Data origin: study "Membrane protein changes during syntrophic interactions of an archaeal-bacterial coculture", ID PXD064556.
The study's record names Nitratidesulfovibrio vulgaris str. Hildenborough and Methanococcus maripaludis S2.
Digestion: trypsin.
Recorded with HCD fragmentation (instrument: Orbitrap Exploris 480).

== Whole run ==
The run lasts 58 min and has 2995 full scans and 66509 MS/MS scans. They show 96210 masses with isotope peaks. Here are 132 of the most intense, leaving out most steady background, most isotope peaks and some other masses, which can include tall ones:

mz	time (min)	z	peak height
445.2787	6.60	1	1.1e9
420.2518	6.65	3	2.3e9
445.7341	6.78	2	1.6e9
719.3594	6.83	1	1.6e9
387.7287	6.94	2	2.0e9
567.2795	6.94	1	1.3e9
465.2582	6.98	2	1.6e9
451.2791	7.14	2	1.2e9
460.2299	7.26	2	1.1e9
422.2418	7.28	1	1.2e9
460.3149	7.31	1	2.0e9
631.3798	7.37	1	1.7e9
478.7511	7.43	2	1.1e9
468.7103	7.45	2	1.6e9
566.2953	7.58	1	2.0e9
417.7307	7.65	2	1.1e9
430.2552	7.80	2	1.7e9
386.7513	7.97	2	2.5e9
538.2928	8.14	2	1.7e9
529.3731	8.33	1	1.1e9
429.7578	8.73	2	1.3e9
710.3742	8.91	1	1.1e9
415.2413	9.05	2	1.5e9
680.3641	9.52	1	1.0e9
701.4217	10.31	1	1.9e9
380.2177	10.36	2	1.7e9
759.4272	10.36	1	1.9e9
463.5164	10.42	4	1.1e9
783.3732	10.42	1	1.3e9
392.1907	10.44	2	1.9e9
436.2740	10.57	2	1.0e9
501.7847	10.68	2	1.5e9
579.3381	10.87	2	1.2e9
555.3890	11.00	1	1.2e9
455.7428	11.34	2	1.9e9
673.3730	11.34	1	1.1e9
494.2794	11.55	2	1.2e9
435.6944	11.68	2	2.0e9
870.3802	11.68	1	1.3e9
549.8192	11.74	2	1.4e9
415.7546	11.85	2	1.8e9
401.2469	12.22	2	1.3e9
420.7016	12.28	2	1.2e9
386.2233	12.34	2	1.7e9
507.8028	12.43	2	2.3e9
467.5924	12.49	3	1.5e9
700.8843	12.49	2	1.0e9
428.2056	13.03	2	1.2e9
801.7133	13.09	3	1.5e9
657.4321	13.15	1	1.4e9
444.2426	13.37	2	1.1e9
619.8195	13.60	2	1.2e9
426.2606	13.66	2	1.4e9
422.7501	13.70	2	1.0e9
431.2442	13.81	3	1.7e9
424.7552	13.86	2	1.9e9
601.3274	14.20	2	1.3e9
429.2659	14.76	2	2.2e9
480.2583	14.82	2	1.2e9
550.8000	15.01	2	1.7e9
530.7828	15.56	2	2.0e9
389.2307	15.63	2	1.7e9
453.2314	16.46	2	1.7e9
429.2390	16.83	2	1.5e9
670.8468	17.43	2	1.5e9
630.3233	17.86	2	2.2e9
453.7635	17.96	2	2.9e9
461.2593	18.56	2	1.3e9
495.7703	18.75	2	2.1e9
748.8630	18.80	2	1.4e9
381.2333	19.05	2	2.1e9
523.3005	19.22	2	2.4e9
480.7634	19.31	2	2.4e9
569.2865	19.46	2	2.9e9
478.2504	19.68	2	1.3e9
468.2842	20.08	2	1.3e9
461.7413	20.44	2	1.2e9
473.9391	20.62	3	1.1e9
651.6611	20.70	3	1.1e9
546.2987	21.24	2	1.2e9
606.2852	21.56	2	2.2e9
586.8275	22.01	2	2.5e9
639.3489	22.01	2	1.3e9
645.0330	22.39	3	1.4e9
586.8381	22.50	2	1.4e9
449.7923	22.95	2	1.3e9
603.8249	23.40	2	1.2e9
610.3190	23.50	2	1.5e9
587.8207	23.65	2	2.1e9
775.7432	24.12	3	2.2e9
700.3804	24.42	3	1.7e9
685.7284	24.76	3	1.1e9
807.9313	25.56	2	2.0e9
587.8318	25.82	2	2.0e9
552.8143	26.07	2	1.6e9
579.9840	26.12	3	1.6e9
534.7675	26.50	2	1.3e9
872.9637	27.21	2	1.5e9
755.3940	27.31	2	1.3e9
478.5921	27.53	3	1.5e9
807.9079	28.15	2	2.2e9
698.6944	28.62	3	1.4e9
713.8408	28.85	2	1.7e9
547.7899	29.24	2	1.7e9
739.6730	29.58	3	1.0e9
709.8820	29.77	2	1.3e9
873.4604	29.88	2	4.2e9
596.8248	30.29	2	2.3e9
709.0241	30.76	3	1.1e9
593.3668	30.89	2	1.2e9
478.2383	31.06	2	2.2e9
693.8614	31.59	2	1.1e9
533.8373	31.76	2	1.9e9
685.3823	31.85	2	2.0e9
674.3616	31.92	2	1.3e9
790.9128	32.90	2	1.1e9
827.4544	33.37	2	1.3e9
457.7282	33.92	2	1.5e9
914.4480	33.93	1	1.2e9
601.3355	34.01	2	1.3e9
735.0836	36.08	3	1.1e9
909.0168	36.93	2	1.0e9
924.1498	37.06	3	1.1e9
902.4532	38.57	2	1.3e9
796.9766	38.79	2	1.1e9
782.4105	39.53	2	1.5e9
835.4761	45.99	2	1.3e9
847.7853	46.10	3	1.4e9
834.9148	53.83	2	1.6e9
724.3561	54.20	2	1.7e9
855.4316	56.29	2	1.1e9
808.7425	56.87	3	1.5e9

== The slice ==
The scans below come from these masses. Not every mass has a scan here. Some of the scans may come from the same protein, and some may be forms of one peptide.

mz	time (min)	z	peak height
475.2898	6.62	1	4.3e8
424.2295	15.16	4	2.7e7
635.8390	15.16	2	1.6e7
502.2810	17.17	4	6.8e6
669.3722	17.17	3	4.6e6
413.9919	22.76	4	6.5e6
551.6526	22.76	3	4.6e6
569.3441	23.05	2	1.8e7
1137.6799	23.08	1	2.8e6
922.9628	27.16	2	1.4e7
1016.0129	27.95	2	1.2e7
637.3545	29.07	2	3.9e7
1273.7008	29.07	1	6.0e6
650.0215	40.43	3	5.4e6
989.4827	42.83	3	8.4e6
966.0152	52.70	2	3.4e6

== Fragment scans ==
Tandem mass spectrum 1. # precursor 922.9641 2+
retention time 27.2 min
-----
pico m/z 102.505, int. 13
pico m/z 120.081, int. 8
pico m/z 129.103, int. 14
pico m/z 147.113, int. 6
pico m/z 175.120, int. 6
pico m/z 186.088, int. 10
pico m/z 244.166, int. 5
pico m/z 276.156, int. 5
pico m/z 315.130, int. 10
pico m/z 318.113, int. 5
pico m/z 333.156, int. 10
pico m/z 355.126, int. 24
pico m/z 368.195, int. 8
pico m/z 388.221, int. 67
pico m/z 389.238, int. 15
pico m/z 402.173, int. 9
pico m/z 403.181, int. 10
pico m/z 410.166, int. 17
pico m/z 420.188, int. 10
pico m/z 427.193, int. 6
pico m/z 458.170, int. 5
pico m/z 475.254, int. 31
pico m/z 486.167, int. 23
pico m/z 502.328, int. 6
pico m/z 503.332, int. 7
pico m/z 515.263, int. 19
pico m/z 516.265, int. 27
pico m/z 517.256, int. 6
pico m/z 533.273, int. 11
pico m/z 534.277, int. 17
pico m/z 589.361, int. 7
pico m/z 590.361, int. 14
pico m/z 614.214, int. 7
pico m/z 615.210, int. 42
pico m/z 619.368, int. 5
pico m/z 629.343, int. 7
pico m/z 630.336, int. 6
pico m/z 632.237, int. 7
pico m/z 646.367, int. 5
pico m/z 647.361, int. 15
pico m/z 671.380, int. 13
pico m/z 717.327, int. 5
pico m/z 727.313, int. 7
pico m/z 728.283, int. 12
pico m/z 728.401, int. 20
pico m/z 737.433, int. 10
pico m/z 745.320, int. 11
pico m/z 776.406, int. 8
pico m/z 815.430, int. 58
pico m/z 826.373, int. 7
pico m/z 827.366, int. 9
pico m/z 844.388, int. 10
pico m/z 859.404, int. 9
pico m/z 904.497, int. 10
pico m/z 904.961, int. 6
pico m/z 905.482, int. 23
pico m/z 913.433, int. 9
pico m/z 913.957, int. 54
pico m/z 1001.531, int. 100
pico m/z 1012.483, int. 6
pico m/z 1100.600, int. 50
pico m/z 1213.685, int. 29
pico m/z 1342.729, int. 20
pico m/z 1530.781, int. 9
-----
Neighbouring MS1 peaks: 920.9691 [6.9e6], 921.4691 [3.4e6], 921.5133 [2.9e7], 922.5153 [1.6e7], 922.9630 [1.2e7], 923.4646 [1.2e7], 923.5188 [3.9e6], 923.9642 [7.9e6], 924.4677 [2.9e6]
Suggested sequence: QGEGMELVSVSGPVSPGSK
Estimated probability: 99%
Interpreted peaks: 129.103 y1-H2O, 147.113 y1, 186.088 b2, 315.130 b3, 318.113 int EGM, 355.126 b4-NH3, 388.221 y4, 475.254 y5, 486.167 b5-NH3, 615.210 b6-NH3, 632.237 b6, 671.380 y7, 717.327 a7, 727.313 b7-H2O, 728.401 y8, 745.320 b7, 815.430 y9, 826.373 b8-H2O, 827.366 b8-NH3, 844.388 b8, 913.957 precursor-H2O++, 1001.531 y11, 1012.483 b10-H2O, 1100.600 y12, 1213.685 y13, 1342.729 y14, 1530.781 y16

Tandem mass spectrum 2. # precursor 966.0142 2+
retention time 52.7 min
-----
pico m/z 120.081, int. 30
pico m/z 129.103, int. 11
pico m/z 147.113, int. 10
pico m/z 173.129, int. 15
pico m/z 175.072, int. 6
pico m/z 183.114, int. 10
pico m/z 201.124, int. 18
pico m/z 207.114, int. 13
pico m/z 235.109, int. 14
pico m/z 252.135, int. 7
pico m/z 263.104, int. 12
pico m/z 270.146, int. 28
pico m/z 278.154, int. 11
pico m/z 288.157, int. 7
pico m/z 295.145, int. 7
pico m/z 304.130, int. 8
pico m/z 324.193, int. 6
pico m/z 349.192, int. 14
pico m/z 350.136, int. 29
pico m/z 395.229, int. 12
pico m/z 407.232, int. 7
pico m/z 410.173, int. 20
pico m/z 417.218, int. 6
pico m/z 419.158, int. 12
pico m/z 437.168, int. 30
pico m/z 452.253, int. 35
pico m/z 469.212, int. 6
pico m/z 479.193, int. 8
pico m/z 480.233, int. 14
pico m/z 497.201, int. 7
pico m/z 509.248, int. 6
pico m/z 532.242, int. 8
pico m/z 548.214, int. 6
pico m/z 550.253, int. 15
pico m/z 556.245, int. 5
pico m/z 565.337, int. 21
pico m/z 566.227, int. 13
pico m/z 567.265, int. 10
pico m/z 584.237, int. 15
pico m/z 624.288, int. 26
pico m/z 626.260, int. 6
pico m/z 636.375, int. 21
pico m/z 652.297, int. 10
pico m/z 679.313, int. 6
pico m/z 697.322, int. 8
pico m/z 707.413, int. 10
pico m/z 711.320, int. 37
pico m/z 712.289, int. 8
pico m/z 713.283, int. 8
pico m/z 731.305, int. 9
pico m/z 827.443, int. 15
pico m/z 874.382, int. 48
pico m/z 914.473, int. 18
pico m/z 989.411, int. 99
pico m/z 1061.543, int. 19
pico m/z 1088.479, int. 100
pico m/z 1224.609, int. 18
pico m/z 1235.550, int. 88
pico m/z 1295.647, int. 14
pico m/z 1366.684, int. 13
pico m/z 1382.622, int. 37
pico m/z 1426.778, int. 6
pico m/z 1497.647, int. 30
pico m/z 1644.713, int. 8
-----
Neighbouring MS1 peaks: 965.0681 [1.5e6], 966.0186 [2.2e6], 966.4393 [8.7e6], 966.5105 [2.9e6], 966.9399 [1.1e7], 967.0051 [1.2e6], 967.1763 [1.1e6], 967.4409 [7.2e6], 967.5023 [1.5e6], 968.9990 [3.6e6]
Suggested sequence: [Gln->pyro-Glu]-QIVAGLAAYFSPEQLQGR
Estimated probability: 99%
Interpreted peaks: 120.081 imm. F, 207.114 b2-H2O, 324.193 b3, 395.229 b4, 452.253 b5, 469.212 int AYFS, 565.337 b6, 636.375 b7, 707.413 b8, 827.443 y7, 914.473 y8, 1061.543 y9, 1224.609 y10, 1295.647 y11, 1366.684 y12
Probable co-eluting peptide: ISSFDFFVDYSGSMAMK (2+), giving 147.113 y1, 201.124 b2, 278.154 y2, 288.157 b3, 349.192 y3, 480.233 y4, 550.253 b5, 567.265 y5, 624.288 y6, 697.322 b6, 711.320 y7, 874.382 y8, 989.411 y9, 1088.479 y10, 1235.550 y11, 1382.622 y12, 1497.647 y13, 1644.713 y14

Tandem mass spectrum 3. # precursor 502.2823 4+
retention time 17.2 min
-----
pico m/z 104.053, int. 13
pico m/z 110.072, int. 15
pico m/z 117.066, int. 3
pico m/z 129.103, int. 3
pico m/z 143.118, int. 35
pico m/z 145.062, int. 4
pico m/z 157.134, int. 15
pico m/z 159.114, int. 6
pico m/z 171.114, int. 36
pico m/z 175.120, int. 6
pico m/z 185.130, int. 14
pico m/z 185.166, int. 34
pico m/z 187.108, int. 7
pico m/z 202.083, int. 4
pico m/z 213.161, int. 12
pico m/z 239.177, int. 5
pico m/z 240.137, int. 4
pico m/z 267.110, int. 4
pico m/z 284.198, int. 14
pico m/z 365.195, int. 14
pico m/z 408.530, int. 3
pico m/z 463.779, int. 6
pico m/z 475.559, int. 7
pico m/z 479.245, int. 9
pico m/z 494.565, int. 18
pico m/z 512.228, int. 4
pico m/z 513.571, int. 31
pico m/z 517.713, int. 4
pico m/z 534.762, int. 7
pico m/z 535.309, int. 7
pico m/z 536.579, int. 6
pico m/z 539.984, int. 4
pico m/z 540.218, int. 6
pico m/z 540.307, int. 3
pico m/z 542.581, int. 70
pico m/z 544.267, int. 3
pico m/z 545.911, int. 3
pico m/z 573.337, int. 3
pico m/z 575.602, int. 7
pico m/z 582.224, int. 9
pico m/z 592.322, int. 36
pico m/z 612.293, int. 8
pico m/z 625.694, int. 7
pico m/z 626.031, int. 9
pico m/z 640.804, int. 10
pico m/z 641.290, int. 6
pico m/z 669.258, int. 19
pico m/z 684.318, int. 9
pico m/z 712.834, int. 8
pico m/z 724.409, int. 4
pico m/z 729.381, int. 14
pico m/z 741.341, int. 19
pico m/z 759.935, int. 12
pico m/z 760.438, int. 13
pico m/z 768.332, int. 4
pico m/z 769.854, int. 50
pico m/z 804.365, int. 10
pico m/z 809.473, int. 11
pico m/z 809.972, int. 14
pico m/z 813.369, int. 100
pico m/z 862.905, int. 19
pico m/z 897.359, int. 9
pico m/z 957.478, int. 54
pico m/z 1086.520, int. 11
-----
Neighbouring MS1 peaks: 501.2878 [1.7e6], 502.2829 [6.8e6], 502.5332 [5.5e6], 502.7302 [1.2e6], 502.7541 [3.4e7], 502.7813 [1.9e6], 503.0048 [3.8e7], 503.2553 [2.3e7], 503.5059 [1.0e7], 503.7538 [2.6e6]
Suggested sequence: MGTVVAVERHPNADKLLR
Estimated probability: 90%
Interpreted peaks: 104.053 imm. M, 110.072 imm. H, 175.120 y1, 463.779 y8++, 539.984 y14+++, 625.694 y17+++, 626.031 y17+++ M+1, 724.409 y12++, 759.935 y13++, 760.438 y13++ M+1, 809.473 y14++, 809.972 y14++ M+1
Probable co-eluting peptide: VAIVSGGGSGHEPMHGGFVGR (4+), giving 171.114 b2, 284.198 b3, 592.322 y6, 729.381 y7, 957.478 y9, 1086.520 y10

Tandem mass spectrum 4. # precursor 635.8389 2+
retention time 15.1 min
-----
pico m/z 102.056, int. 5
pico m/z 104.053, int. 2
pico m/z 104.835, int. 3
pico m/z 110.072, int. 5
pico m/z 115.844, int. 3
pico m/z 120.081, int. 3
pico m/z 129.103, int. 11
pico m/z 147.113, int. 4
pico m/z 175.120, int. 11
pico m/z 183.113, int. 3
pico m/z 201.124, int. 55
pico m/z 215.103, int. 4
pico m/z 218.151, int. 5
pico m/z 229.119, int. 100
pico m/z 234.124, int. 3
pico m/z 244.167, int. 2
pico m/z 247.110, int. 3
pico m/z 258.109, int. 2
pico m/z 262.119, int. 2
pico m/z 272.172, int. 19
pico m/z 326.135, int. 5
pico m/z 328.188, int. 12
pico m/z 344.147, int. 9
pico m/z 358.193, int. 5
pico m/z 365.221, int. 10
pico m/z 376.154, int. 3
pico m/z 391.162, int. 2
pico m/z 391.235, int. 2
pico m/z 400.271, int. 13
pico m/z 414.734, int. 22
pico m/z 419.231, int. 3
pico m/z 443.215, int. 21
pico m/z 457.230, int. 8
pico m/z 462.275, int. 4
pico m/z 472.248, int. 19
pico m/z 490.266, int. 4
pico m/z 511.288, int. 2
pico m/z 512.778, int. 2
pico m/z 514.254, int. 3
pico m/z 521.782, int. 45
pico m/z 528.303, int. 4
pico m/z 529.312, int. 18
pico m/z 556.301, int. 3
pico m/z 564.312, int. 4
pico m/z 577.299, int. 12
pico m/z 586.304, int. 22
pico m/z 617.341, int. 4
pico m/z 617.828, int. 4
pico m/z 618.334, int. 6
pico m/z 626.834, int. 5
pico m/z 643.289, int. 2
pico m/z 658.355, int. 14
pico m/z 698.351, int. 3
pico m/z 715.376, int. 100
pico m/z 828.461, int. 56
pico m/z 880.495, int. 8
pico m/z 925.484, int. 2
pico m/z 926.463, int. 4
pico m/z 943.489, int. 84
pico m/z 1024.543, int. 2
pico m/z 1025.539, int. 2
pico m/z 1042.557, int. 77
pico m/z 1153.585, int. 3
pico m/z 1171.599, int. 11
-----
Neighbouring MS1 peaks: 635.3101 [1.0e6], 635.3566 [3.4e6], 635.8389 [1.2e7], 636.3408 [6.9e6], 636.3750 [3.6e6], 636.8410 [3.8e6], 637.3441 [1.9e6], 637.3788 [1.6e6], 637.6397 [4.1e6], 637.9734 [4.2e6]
Suggested sequence: VEVDLGEEKPR
Estimated probability: 99%
Interpreted peaks: 102.056 imm. E, 175.120 y1, 201.124 a2, 215.103 int VD, 229.119 b2, 272.172 y2, 326.135 int EVD-H2O, 328.188 b3, 344.147 int EVD, 358.193 y6++, 400.271 y3, 414.734 y7++, 443.215 b4, 457.230 int EVDL, 472.248 y8++, 512.778 y9-H2O++, 521.782 y9++, 528.303 a5, 529.312 y4, 556.301 b5, 577.299 y10-H2O++, 586.304 y10++, 626.834 precursor-H2O++, 658.355 y5, 698.351 y6-NH3, 715.376 y6, 828.461 y7, 925.484 y8-H2O, 926.463 y8-NH3, 943.489 y8, 1024.543 y9-H2O, 1025.539 y9-NH3, 1042.557 y9, 1153.585 y10-H2O, 1171.599 y10

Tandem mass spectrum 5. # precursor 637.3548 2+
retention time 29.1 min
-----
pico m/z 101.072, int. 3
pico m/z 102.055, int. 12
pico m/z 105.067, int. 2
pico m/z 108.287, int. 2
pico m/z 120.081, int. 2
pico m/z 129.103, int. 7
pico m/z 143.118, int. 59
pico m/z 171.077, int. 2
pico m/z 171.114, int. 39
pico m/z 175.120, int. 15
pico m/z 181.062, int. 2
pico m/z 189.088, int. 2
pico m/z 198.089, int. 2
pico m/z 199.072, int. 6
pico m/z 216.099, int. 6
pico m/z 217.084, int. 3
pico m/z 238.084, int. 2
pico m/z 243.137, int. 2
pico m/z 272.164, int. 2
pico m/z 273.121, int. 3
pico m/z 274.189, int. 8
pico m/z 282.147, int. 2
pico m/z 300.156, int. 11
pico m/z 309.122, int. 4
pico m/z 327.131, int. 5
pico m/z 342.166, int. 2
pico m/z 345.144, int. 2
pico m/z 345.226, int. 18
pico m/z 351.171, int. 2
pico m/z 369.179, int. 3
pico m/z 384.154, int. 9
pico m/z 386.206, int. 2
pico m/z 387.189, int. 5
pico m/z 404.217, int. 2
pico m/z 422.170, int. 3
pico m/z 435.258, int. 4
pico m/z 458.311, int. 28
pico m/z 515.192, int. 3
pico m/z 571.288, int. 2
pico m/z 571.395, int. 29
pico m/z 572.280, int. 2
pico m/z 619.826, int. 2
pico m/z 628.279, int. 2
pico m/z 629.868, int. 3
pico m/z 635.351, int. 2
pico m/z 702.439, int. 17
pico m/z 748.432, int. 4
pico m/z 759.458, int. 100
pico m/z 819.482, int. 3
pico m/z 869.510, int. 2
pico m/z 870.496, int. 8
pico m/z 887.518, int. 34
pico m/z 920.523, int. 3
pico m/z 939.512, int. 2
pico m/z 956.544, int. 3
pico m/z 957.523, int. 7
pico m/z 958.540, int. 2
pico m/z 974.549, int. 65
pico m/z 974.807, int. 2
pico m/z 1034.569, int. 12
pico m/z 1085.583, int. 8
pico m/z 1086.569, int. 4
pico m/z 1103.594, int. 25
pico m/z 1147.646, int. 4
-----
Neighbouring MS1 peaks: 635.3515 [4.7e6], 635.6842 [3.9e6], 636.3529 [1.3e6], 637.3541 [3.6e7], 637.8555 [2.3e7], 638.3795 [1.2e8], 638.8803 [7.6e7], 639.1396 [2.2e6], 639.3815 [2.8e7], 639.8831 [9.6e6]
Suggested sequence: GLESQGMILAVR
Estimated probability: 99%
Interpreted peaks: 101.072 imm. Q, 102.055 imm. E, 143.118 a2, 171.114 b2, 175.120 y1, 189.088 int ES-CO, 198.089 int SQ-H2O, 199.072 int ES-H2O, 216.099 int SQ, 217.084 int ES, 243.137 int LE, 272.164 a3, 273.121 int SQG, 274.189 y2, 282.147 b3-H2O, 300.156 b3, 327.131 int ESQ-H2O, 345.144 int ESQ, 345.226 y3, 369.179 b4-H2O, 387.189 b4, 458.311 y4, 571.395 y5, 702.439 y6, 759.458 y7, 870.496 y8-NH3, 887.518 y8, 956.544 y9-H2O, 957.523 y9-NH3, 974.549 y9, 1085.583 y10-H2O, 1086.569 y10-NH3, 1103.594 y10

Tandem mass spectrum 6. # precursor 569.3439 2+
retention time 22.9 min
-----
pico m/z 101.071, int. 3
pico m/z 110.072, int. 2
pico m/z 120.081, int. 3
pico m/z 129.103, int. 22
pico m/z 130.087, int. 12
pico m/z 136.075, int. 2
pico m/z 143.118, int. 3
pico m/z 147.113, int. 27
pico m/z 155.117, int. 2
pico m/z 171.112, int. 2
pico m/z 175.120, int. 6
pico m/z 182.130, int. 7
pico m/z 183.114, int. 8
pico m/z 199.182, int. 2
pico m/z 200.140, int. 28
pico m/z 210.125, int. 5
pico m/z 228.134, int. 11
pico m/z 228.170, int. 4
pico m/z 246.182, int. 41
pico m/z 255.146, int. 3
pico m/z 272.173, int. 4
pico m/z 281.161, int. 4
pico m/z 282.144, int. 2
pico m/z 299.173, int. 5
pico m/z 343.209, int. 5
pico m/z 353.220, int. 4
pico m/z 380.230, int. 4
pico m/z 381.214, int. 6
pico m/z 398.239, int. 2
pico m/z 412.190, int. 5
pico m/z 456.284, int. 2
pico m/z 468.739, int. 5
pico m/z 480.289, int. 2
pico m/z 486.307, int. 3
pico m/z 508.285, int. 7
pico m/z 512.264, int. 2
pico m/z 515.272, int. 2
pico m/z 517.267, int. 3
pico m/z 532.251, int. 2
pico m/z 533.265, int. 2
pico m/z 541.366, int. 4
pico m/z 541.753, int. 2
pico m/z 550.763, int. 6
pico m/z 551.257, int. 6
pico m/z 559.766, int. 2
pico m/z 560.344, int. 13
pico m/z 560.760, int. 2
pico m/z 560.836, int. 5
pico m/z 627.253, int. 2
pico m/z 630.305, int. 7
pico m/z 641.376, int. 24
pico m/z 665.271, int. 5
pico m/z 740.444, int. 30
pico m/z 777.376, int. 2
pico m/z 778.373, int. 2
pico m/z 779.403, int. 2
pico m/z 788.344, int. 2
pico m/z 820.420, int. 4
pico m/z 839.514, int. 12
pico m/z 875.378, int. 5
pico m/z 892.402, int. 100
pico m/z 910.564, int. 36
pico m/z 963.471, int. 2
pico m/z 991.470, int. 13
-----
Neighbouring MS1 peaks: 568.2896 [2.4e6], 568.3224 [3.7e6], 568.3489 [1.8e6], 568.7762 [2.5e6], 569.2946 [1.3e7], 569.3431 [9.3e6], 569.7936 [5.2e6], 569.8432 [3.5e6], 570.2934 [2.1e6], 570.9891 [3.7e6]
Suggested sequence: QVAVVANLAPR
Estimated probability: 99%
Interpreted peaks: 101.071 a1, 175.120 y1, 200.140 a2, 210.125 b2-H2O, 228.134 b2, 255.146 y2-NH3, 272.173 y2, 281.161 b3-H2O, 282.144 b3-NH3, 299.173 b3, 343.209 y3, 380.230 b4-H2O, 381.214 b4-NH3, 398.239 b4, 560.836 precursor-NH3++, 641.376 y6, 740.444 y7, 839.514 y8
Probable co-eluting peptide: NIMRDFDVK (2+), giving 147.113 y1, 246.182 y2, 630.305 b5, 777.376 b6, 779.403 y6, 892.402 b7, 991.470 b8

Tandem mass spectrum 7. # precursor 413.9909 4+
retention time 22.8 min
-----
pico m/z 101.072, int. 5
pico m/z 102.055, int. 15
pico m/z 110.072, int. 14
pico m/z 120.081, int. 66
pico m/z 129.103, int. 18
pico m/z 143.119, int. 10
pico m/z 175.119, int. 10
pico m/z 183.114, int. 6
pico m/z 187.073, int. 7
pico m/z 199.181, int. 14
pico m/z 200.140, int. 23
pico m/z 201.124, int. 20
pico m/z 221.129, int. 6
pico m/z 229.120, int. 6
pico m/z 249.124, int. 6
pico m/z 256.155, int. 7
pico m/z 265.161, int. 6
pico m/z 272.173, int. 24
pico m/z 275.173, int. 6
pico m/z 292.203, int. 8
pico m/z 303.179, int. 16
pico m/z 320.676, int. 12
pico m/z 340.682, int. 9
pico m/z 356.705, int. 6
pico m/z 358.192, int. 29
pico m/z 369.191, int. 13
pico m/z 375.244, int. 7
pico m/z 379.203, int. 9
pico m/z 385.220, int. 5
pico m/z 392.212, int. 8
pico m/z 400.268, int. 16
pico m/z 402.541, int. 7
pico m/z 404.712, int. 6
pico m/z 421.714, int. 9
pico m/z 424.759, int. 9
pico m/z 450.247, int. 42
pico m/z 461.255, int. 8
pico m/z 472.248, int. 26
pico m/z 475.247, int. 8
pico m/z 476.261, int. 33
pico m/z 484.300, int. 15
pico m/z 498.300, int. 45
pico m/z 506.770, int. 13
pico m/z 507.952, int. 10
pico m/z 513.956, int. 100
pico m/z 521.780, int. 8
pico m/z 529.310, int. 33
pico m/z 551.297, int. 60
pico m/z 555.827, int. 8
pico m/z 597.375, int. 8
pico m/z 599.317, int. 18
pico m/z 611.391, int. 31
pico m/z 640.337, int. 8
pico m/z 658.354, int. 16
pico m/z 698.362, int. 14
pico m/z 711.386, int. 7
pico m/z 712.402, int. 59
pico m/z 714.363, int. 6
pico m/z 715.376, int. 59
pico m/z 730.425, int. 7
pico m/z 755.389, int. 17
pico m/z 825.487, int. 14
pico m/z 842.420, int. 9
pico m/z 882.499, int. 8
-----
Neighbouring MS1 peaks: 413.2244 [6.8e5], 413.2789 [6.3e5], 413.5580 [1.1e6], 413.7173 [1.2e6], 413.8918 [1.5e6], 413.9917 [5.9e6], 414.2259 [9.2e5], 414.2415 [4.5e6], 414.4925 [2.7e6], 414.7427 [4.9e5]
Compared with scan 4, the neutral mass is about 382.27 Da heavier. Recurring here: that scan's y2, y3, y4, y5, y6, y6++, y8++ and y9++. Shifted by that mass: scan 4's b2 to 611.391 (b5 here), b4 to 825.487 (b7 here).
Suggested sequence: LLRVEVDLGEEKPR
Estimated probability: 99%
Interpreted peaks: 102.055 imm. E, 175.119 y1, 187.073 int GE, 199.181 a2, 201.124 int VE-CO, 229.120 int VE, 256.155 y4-H2O++, 265.161 y4++, 272.173 y2, 320.676 y5-H2O++, 358.192 y6++, 385.220 int RVE, 400.268 y3, 472.248 y8++, 476.261 y12+++, 498.300 b9++, 513.956 y13+++, 521.780 y9++, 529.310 y4, 611.391 b5, 640.337 y5-H2O, 658.354 y5, 715.376 y6, 825.487 b7
Probable co-eluting peptide: AGFTFAGR (2+), giving 303.179 y3, 450.247 y4, 551.297 y5, 698.362 y6, 755.389 y7

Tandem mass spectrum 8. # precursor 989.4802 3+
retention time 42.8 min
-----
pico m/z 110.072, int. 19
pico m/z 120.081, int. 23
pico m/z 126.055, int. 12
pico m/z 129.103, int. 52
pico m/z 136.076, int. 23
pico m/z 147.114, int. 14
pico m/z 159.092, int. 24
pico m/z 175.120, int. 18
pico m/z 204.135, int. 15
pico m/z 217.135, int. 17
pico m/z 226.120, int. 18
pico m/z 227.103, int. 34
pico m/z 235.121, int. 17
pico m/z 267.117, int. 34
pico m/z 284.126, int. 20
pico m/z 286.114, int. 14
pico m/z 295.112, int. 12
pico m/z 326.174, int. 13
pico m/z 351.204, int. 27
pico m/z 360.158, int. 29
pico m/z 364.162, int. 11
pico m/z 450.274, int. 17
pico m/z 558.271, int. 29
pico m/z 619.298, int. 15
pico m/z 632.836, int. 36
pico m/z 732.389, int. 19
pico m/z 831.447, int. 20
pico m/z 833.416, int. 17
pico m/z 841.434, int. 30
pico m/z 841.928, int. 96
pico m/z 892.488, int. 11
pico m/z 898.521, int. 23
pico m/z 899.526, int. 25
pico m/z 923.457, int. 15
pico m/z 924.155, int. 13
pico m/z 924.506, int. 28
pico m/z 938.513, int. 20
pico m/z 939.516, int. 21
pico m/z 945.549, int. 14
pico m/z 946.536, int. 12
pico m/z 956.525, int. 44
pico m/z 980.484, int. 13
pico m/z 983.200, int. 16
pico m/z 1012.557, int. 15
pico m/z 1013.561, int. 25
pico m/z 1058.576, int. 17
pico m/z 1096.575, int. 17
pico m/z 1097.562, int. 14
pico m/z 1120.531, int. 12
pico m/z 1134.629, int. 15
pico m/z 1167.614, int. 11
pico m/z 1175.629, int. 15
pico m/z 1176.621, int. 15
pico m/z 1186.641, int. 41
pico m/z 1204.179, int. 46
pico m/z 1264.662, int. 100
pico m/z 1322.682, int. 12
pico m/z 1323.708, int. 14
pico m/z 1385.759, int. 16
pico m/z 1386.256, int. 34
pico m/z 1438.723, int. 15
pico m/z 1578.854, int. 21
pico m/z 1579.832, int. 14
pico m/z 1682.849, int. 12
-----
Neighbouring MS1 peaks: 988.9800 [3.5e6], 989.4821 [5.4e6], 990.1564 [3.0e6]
Suggested sequence: no confident match

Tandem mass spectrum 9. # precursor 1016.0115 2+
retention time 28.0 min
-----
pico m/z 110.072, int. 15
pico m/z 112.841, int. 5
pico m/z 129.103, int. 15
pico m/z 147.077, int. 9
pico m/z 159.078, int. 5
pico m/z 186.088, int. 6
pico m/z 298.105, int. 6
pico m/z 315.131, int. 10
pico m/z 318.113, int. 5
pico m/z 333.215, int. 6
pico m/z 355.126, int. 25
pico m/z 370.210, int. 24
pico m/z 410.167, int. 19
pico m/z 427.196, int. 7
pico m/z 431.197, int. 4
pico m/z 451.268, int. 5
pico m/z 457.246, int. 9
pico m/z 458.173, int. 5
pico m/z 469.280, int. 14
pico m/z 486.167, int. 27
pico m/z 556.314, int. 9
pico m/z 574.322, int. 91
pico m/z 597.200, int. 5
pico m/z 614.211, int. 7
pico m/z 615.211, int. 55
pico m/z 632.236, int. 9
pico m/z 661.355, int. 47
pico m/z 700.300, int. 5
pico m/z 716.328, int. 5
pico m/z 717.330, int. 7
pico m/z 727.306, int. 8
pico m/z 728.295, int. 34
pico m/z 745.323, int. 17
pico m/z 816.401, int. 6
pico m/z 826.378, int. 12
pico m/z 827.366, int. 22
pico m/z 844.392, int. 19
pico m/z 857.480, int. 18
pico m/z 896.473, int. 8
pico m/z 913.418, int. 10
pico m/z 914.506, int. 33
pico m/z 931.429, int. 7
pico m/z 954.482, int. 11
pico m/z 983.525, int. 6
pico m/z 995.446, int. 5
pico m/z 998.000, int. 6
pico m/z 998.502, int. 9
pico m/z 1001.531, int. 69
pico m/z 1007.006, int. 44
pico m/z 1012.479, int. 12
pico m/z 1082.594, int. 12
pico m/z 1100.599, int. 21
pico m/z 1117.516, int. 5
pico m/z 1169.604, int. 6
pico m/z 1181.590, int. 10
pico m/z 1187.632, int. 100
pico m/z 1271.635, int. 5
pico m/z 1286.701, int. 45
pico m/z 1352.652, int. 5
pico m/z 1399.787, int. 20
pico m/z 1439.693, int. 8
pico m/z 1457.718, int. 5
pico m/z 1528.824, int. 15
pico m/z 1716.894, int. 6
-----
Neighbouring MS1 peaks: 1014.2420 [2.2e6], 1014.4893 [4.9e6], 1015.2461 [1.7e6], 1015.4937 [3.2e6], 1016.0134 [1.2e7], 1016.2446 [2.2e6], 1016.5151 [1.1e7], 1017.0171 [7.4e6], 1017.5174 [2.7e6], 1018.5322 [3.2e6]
Against scan 1, this peptide measures about 186.09 Da heavier. Shared peaks include that scan's b2, b3, b6, b7 and b8. Moved by the same mass: scan 1's y1 to 333.215 (y3 here), y4 to 574.322 (y6 here), y5 to 661.355 (y7 here), y7 to 857.480 (y9 here), y8 to 914.506 (y10 here).
Suggested sequence: QGEGMELVSVSGPVSPGSKVS
Estimated probability: 99%
Interpreted peaks: 186.088 b2, 298.105 b3-NH3, 315.131 b3, 318.113 int EGM, 333.215 y3, 355.126 b4-NH3, 370.210 int PGSK, 431.197 int GMEL, 469.280 int PGSKV, 486.167 b5-NH3, 556.314 y6-H2O, 574.322 y6, 615.211 b6-NH3, 632.236 b6, 661.355 y7, 717.330 a7, 727.306 b7-H2O, 728.295 b7-NH3, 745.323 b7, 816.401 a8, 826.378 b8-H2O, 827.366 b8-NH3, 844.392 b8, 857.480 y9, 913.418 b9-H2O, 914.506 y10, 931.429 b9, 954.482 b20-H2O++, 983.525 y11-H2O, 1001.531 y11, 1007.006 precursor-H2O++, 1012.479 b10-H2O, 1082.594 y12-H2O, 1100.599 y12, 1117.516 b11, 1187.632 y13, 1286.701 y14, 1352.652 b14-H2O, 1399.787 y15, 1439.693 b15-H2O, 1528.824 y16, 1716.894 y18

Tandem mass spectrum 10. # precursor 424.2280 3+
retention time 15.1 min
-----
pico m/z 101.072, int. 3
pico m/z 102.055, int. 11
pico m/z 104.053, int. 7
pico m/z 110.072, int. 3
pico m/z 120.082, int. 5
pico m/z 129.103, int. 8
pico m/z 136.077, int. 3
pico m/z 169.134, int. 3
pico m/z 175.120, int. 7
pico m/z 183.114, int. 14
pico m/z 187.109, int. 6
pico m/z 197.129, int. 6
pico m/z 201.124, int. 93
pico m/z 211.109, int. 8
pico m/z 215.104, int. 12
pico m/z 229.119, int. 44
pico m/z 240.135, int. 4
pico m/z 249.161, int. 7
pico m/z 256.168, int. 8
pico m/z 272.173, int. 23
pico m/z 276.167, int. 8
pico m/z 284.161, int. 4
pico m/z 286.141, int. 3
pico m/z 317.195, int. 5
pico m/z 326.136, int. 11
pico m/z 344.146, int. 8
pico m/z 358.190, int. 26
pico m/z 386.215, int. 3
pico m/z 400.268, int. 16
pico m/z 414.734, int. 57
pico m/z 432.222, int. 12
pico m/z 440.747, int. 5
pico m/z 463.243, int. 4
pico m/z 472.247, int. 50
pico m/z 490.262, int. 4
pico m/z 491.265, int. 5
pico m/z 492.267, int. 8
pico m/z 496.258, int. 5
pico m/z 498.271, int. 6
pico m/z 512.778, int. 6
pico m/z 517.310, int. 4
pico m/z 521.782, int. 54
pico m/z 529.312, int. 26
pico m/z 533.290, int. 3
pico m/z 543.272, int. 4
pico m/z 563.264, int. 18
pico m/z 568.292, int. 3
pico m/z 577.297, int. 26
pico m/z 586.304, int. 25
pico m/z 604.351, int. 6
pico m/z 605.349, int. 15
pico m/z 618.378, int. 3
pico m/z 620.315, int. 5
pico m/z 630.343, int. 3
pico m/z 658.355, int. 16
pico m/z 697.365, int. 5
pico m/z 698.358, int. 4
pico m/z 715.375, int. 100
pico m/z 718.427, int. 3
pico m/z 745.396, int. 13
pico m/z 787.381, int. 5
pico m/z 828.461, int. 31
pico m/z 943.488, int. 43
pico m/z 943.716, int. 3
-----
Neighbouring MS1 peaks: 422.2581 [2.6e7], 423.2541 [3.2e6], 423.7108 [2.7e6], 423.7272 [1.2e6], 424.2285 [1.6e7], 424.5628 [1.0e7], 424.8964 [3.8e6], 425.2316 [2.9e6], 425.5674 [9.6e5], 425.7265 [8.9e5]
The same neutral mass as scan 4, at another charge and at about the same time. Shared peaks include that scan's y6, y6++, y7, y7++, y8, y8++, y9++ and y10++.
Suggested sequence: VEVDLGEEKPR
Estimated probability: 99%
Interpreted peaks: 102.055 imm. E, 175.120 y1, 187.109 int VD-CO, 201.124 a2, 211.109 b2-H2O, 215.104 int VD, 229.119 b2, 272.173 y2, 286.141 int DLG, 326.136 int EVD-H2O, 344.146 int EVD, 358.190 y6++, 400.268 y3, 414.734 y7++, 463.243 y8-H2O++, 472.247 y8++, 512.778 y9-H2O++, 521.782 y9++, 529.312 y4, 577.297 y10-H2O++, 586.304 y10++, 658.355 y5, 697.365 y6-H2O, 715.375 y6, 828.461 y7, 943.488 y8

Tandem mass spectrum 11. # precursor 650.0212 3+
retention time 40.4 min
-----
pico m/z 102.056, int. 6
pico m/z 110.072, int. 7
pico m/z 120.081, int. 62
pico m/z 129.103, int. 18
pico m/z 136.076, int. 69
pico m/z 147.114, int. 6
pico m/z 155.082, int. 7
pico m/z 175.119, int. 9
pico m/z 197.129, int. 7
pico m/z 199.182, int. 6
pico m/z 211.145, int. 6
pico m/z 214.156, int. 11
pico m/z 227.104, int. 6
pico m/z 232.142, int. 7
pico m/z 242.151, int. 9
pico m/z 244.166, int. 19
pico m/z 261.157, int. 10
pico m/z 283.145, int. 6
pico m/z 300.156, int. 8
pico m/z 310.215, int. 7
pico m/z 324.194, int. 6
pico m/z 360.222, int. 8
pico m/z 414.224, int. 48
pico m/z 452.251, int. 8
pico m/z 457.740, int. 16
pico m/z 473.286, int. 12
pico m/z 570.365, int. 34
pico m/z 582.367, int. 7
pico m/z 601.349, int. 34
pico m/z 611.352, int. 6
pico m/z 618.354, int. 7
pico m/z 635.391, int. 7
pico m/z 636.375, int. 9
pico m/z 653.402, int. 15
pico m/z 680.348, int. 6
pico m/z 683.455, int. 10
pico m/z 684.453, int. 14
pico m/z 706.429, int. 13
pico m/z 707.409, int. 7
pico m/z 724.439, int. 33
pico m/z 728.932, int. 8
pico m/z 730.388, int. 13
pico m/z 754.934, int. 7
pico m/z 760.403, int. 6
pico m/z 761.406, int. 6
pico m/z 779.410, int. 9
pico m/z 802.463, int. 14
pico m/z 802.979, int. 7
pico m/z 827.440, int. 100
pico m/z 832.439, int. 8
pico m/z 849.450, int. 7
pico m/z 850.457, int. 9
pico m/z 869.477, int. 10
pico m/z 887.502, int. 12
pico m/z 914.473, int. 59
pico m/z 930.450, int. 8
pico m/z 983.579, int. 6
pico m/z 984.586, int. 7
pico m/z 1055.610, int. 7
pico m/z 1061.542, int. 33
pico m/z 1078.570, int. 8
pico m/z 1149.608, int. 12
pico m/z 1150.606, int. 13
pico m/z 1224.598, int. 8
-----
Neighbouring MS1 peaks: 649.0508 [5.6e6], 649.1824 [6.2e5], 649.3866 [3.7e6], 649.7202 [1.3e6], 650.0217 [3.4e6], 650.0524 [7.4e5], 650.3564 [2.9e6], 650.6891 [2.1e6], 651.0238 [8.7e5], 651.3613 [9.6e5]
Against scan 2, the neutral mass is about 17.03 Da heavier. Shared peaks include scan 2's y7, y8, y9 and y10. Shifted by that mass: that scan's b6 to 582.367, b7 to 653.402, b8 to 724.439.
Suggested sequence: QIVAGLAAYFSPEQLQGR
Estimated probability: 99%
Interpreted peaks: 102.056 imm. E, 120.081 imm. F, 136.076 imm. Y, 175.119 y1, 214.156 a2, 227.104 int PE, 232.142 y2, 242.151 b2, 324.194 b3-NH3, 414.224 y7++, 452.251 b5-NH3, 457.740 y8++, 473.286 y4, 582.367 b6, 601.349 y5, 635.391 b7-H2O, 636.375 b7-NH3, 653.402 b7, 706.429 b8-H2O, 707.409 b8-NH3, 724.439 b8, 730.388 y6, 827.440 y7, 887.502 b9, 914.473 y8, 1061.542 y9, 1224.598 y10

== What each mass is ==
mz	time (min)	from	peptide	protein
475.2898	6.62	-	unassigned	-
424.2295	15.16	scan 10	VEVDLGEEKPR	metG
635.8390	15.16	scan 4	VEVDLGEEKPR	metG
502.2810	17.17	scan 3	MGTVVAVERHPNADKLLR	metG
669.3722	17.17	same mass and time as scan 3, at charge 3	MGTVVAVERHPNADKLLR	metG
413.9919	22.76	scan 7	LLRVEVDLGEEKPR	metG
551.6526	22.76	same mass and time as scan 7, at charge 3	LLRVEVDLGEEKPR	metG
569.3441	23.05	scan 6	QVAVVANLAPR	metG
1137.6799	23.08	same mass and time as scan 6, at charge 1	QVAVVANLAPR	metG
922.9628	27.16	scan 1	QGEGMELVSVSGPVSPGSK	metG
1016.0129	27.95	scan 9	QGEGMELVSVSGPVSPGSKVS	metG
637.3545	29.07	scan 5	GLESQGMILAVR	metG
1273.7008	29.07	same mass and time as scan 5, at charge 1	GLESQGMILAVR	metG
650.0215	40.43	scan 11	QIVAGLAAYFSPEQLQGR	metG
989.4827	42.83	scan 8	unassigned	-
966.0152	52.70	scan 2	[Gln->pyro-Glu]-QIVAGLAAYFSPEQLQGR	metG

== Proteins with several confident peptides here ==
- Scans 1, 2, 3, 4, 5, 6, 7, 9, 10 and 11: 8 peptides of Methionine--tRNA ligase (metG, Q72AE2, Nitratidesulfovibrio vulgaris). These scans cover residues 570-627 and 631-663 of its 663 residues.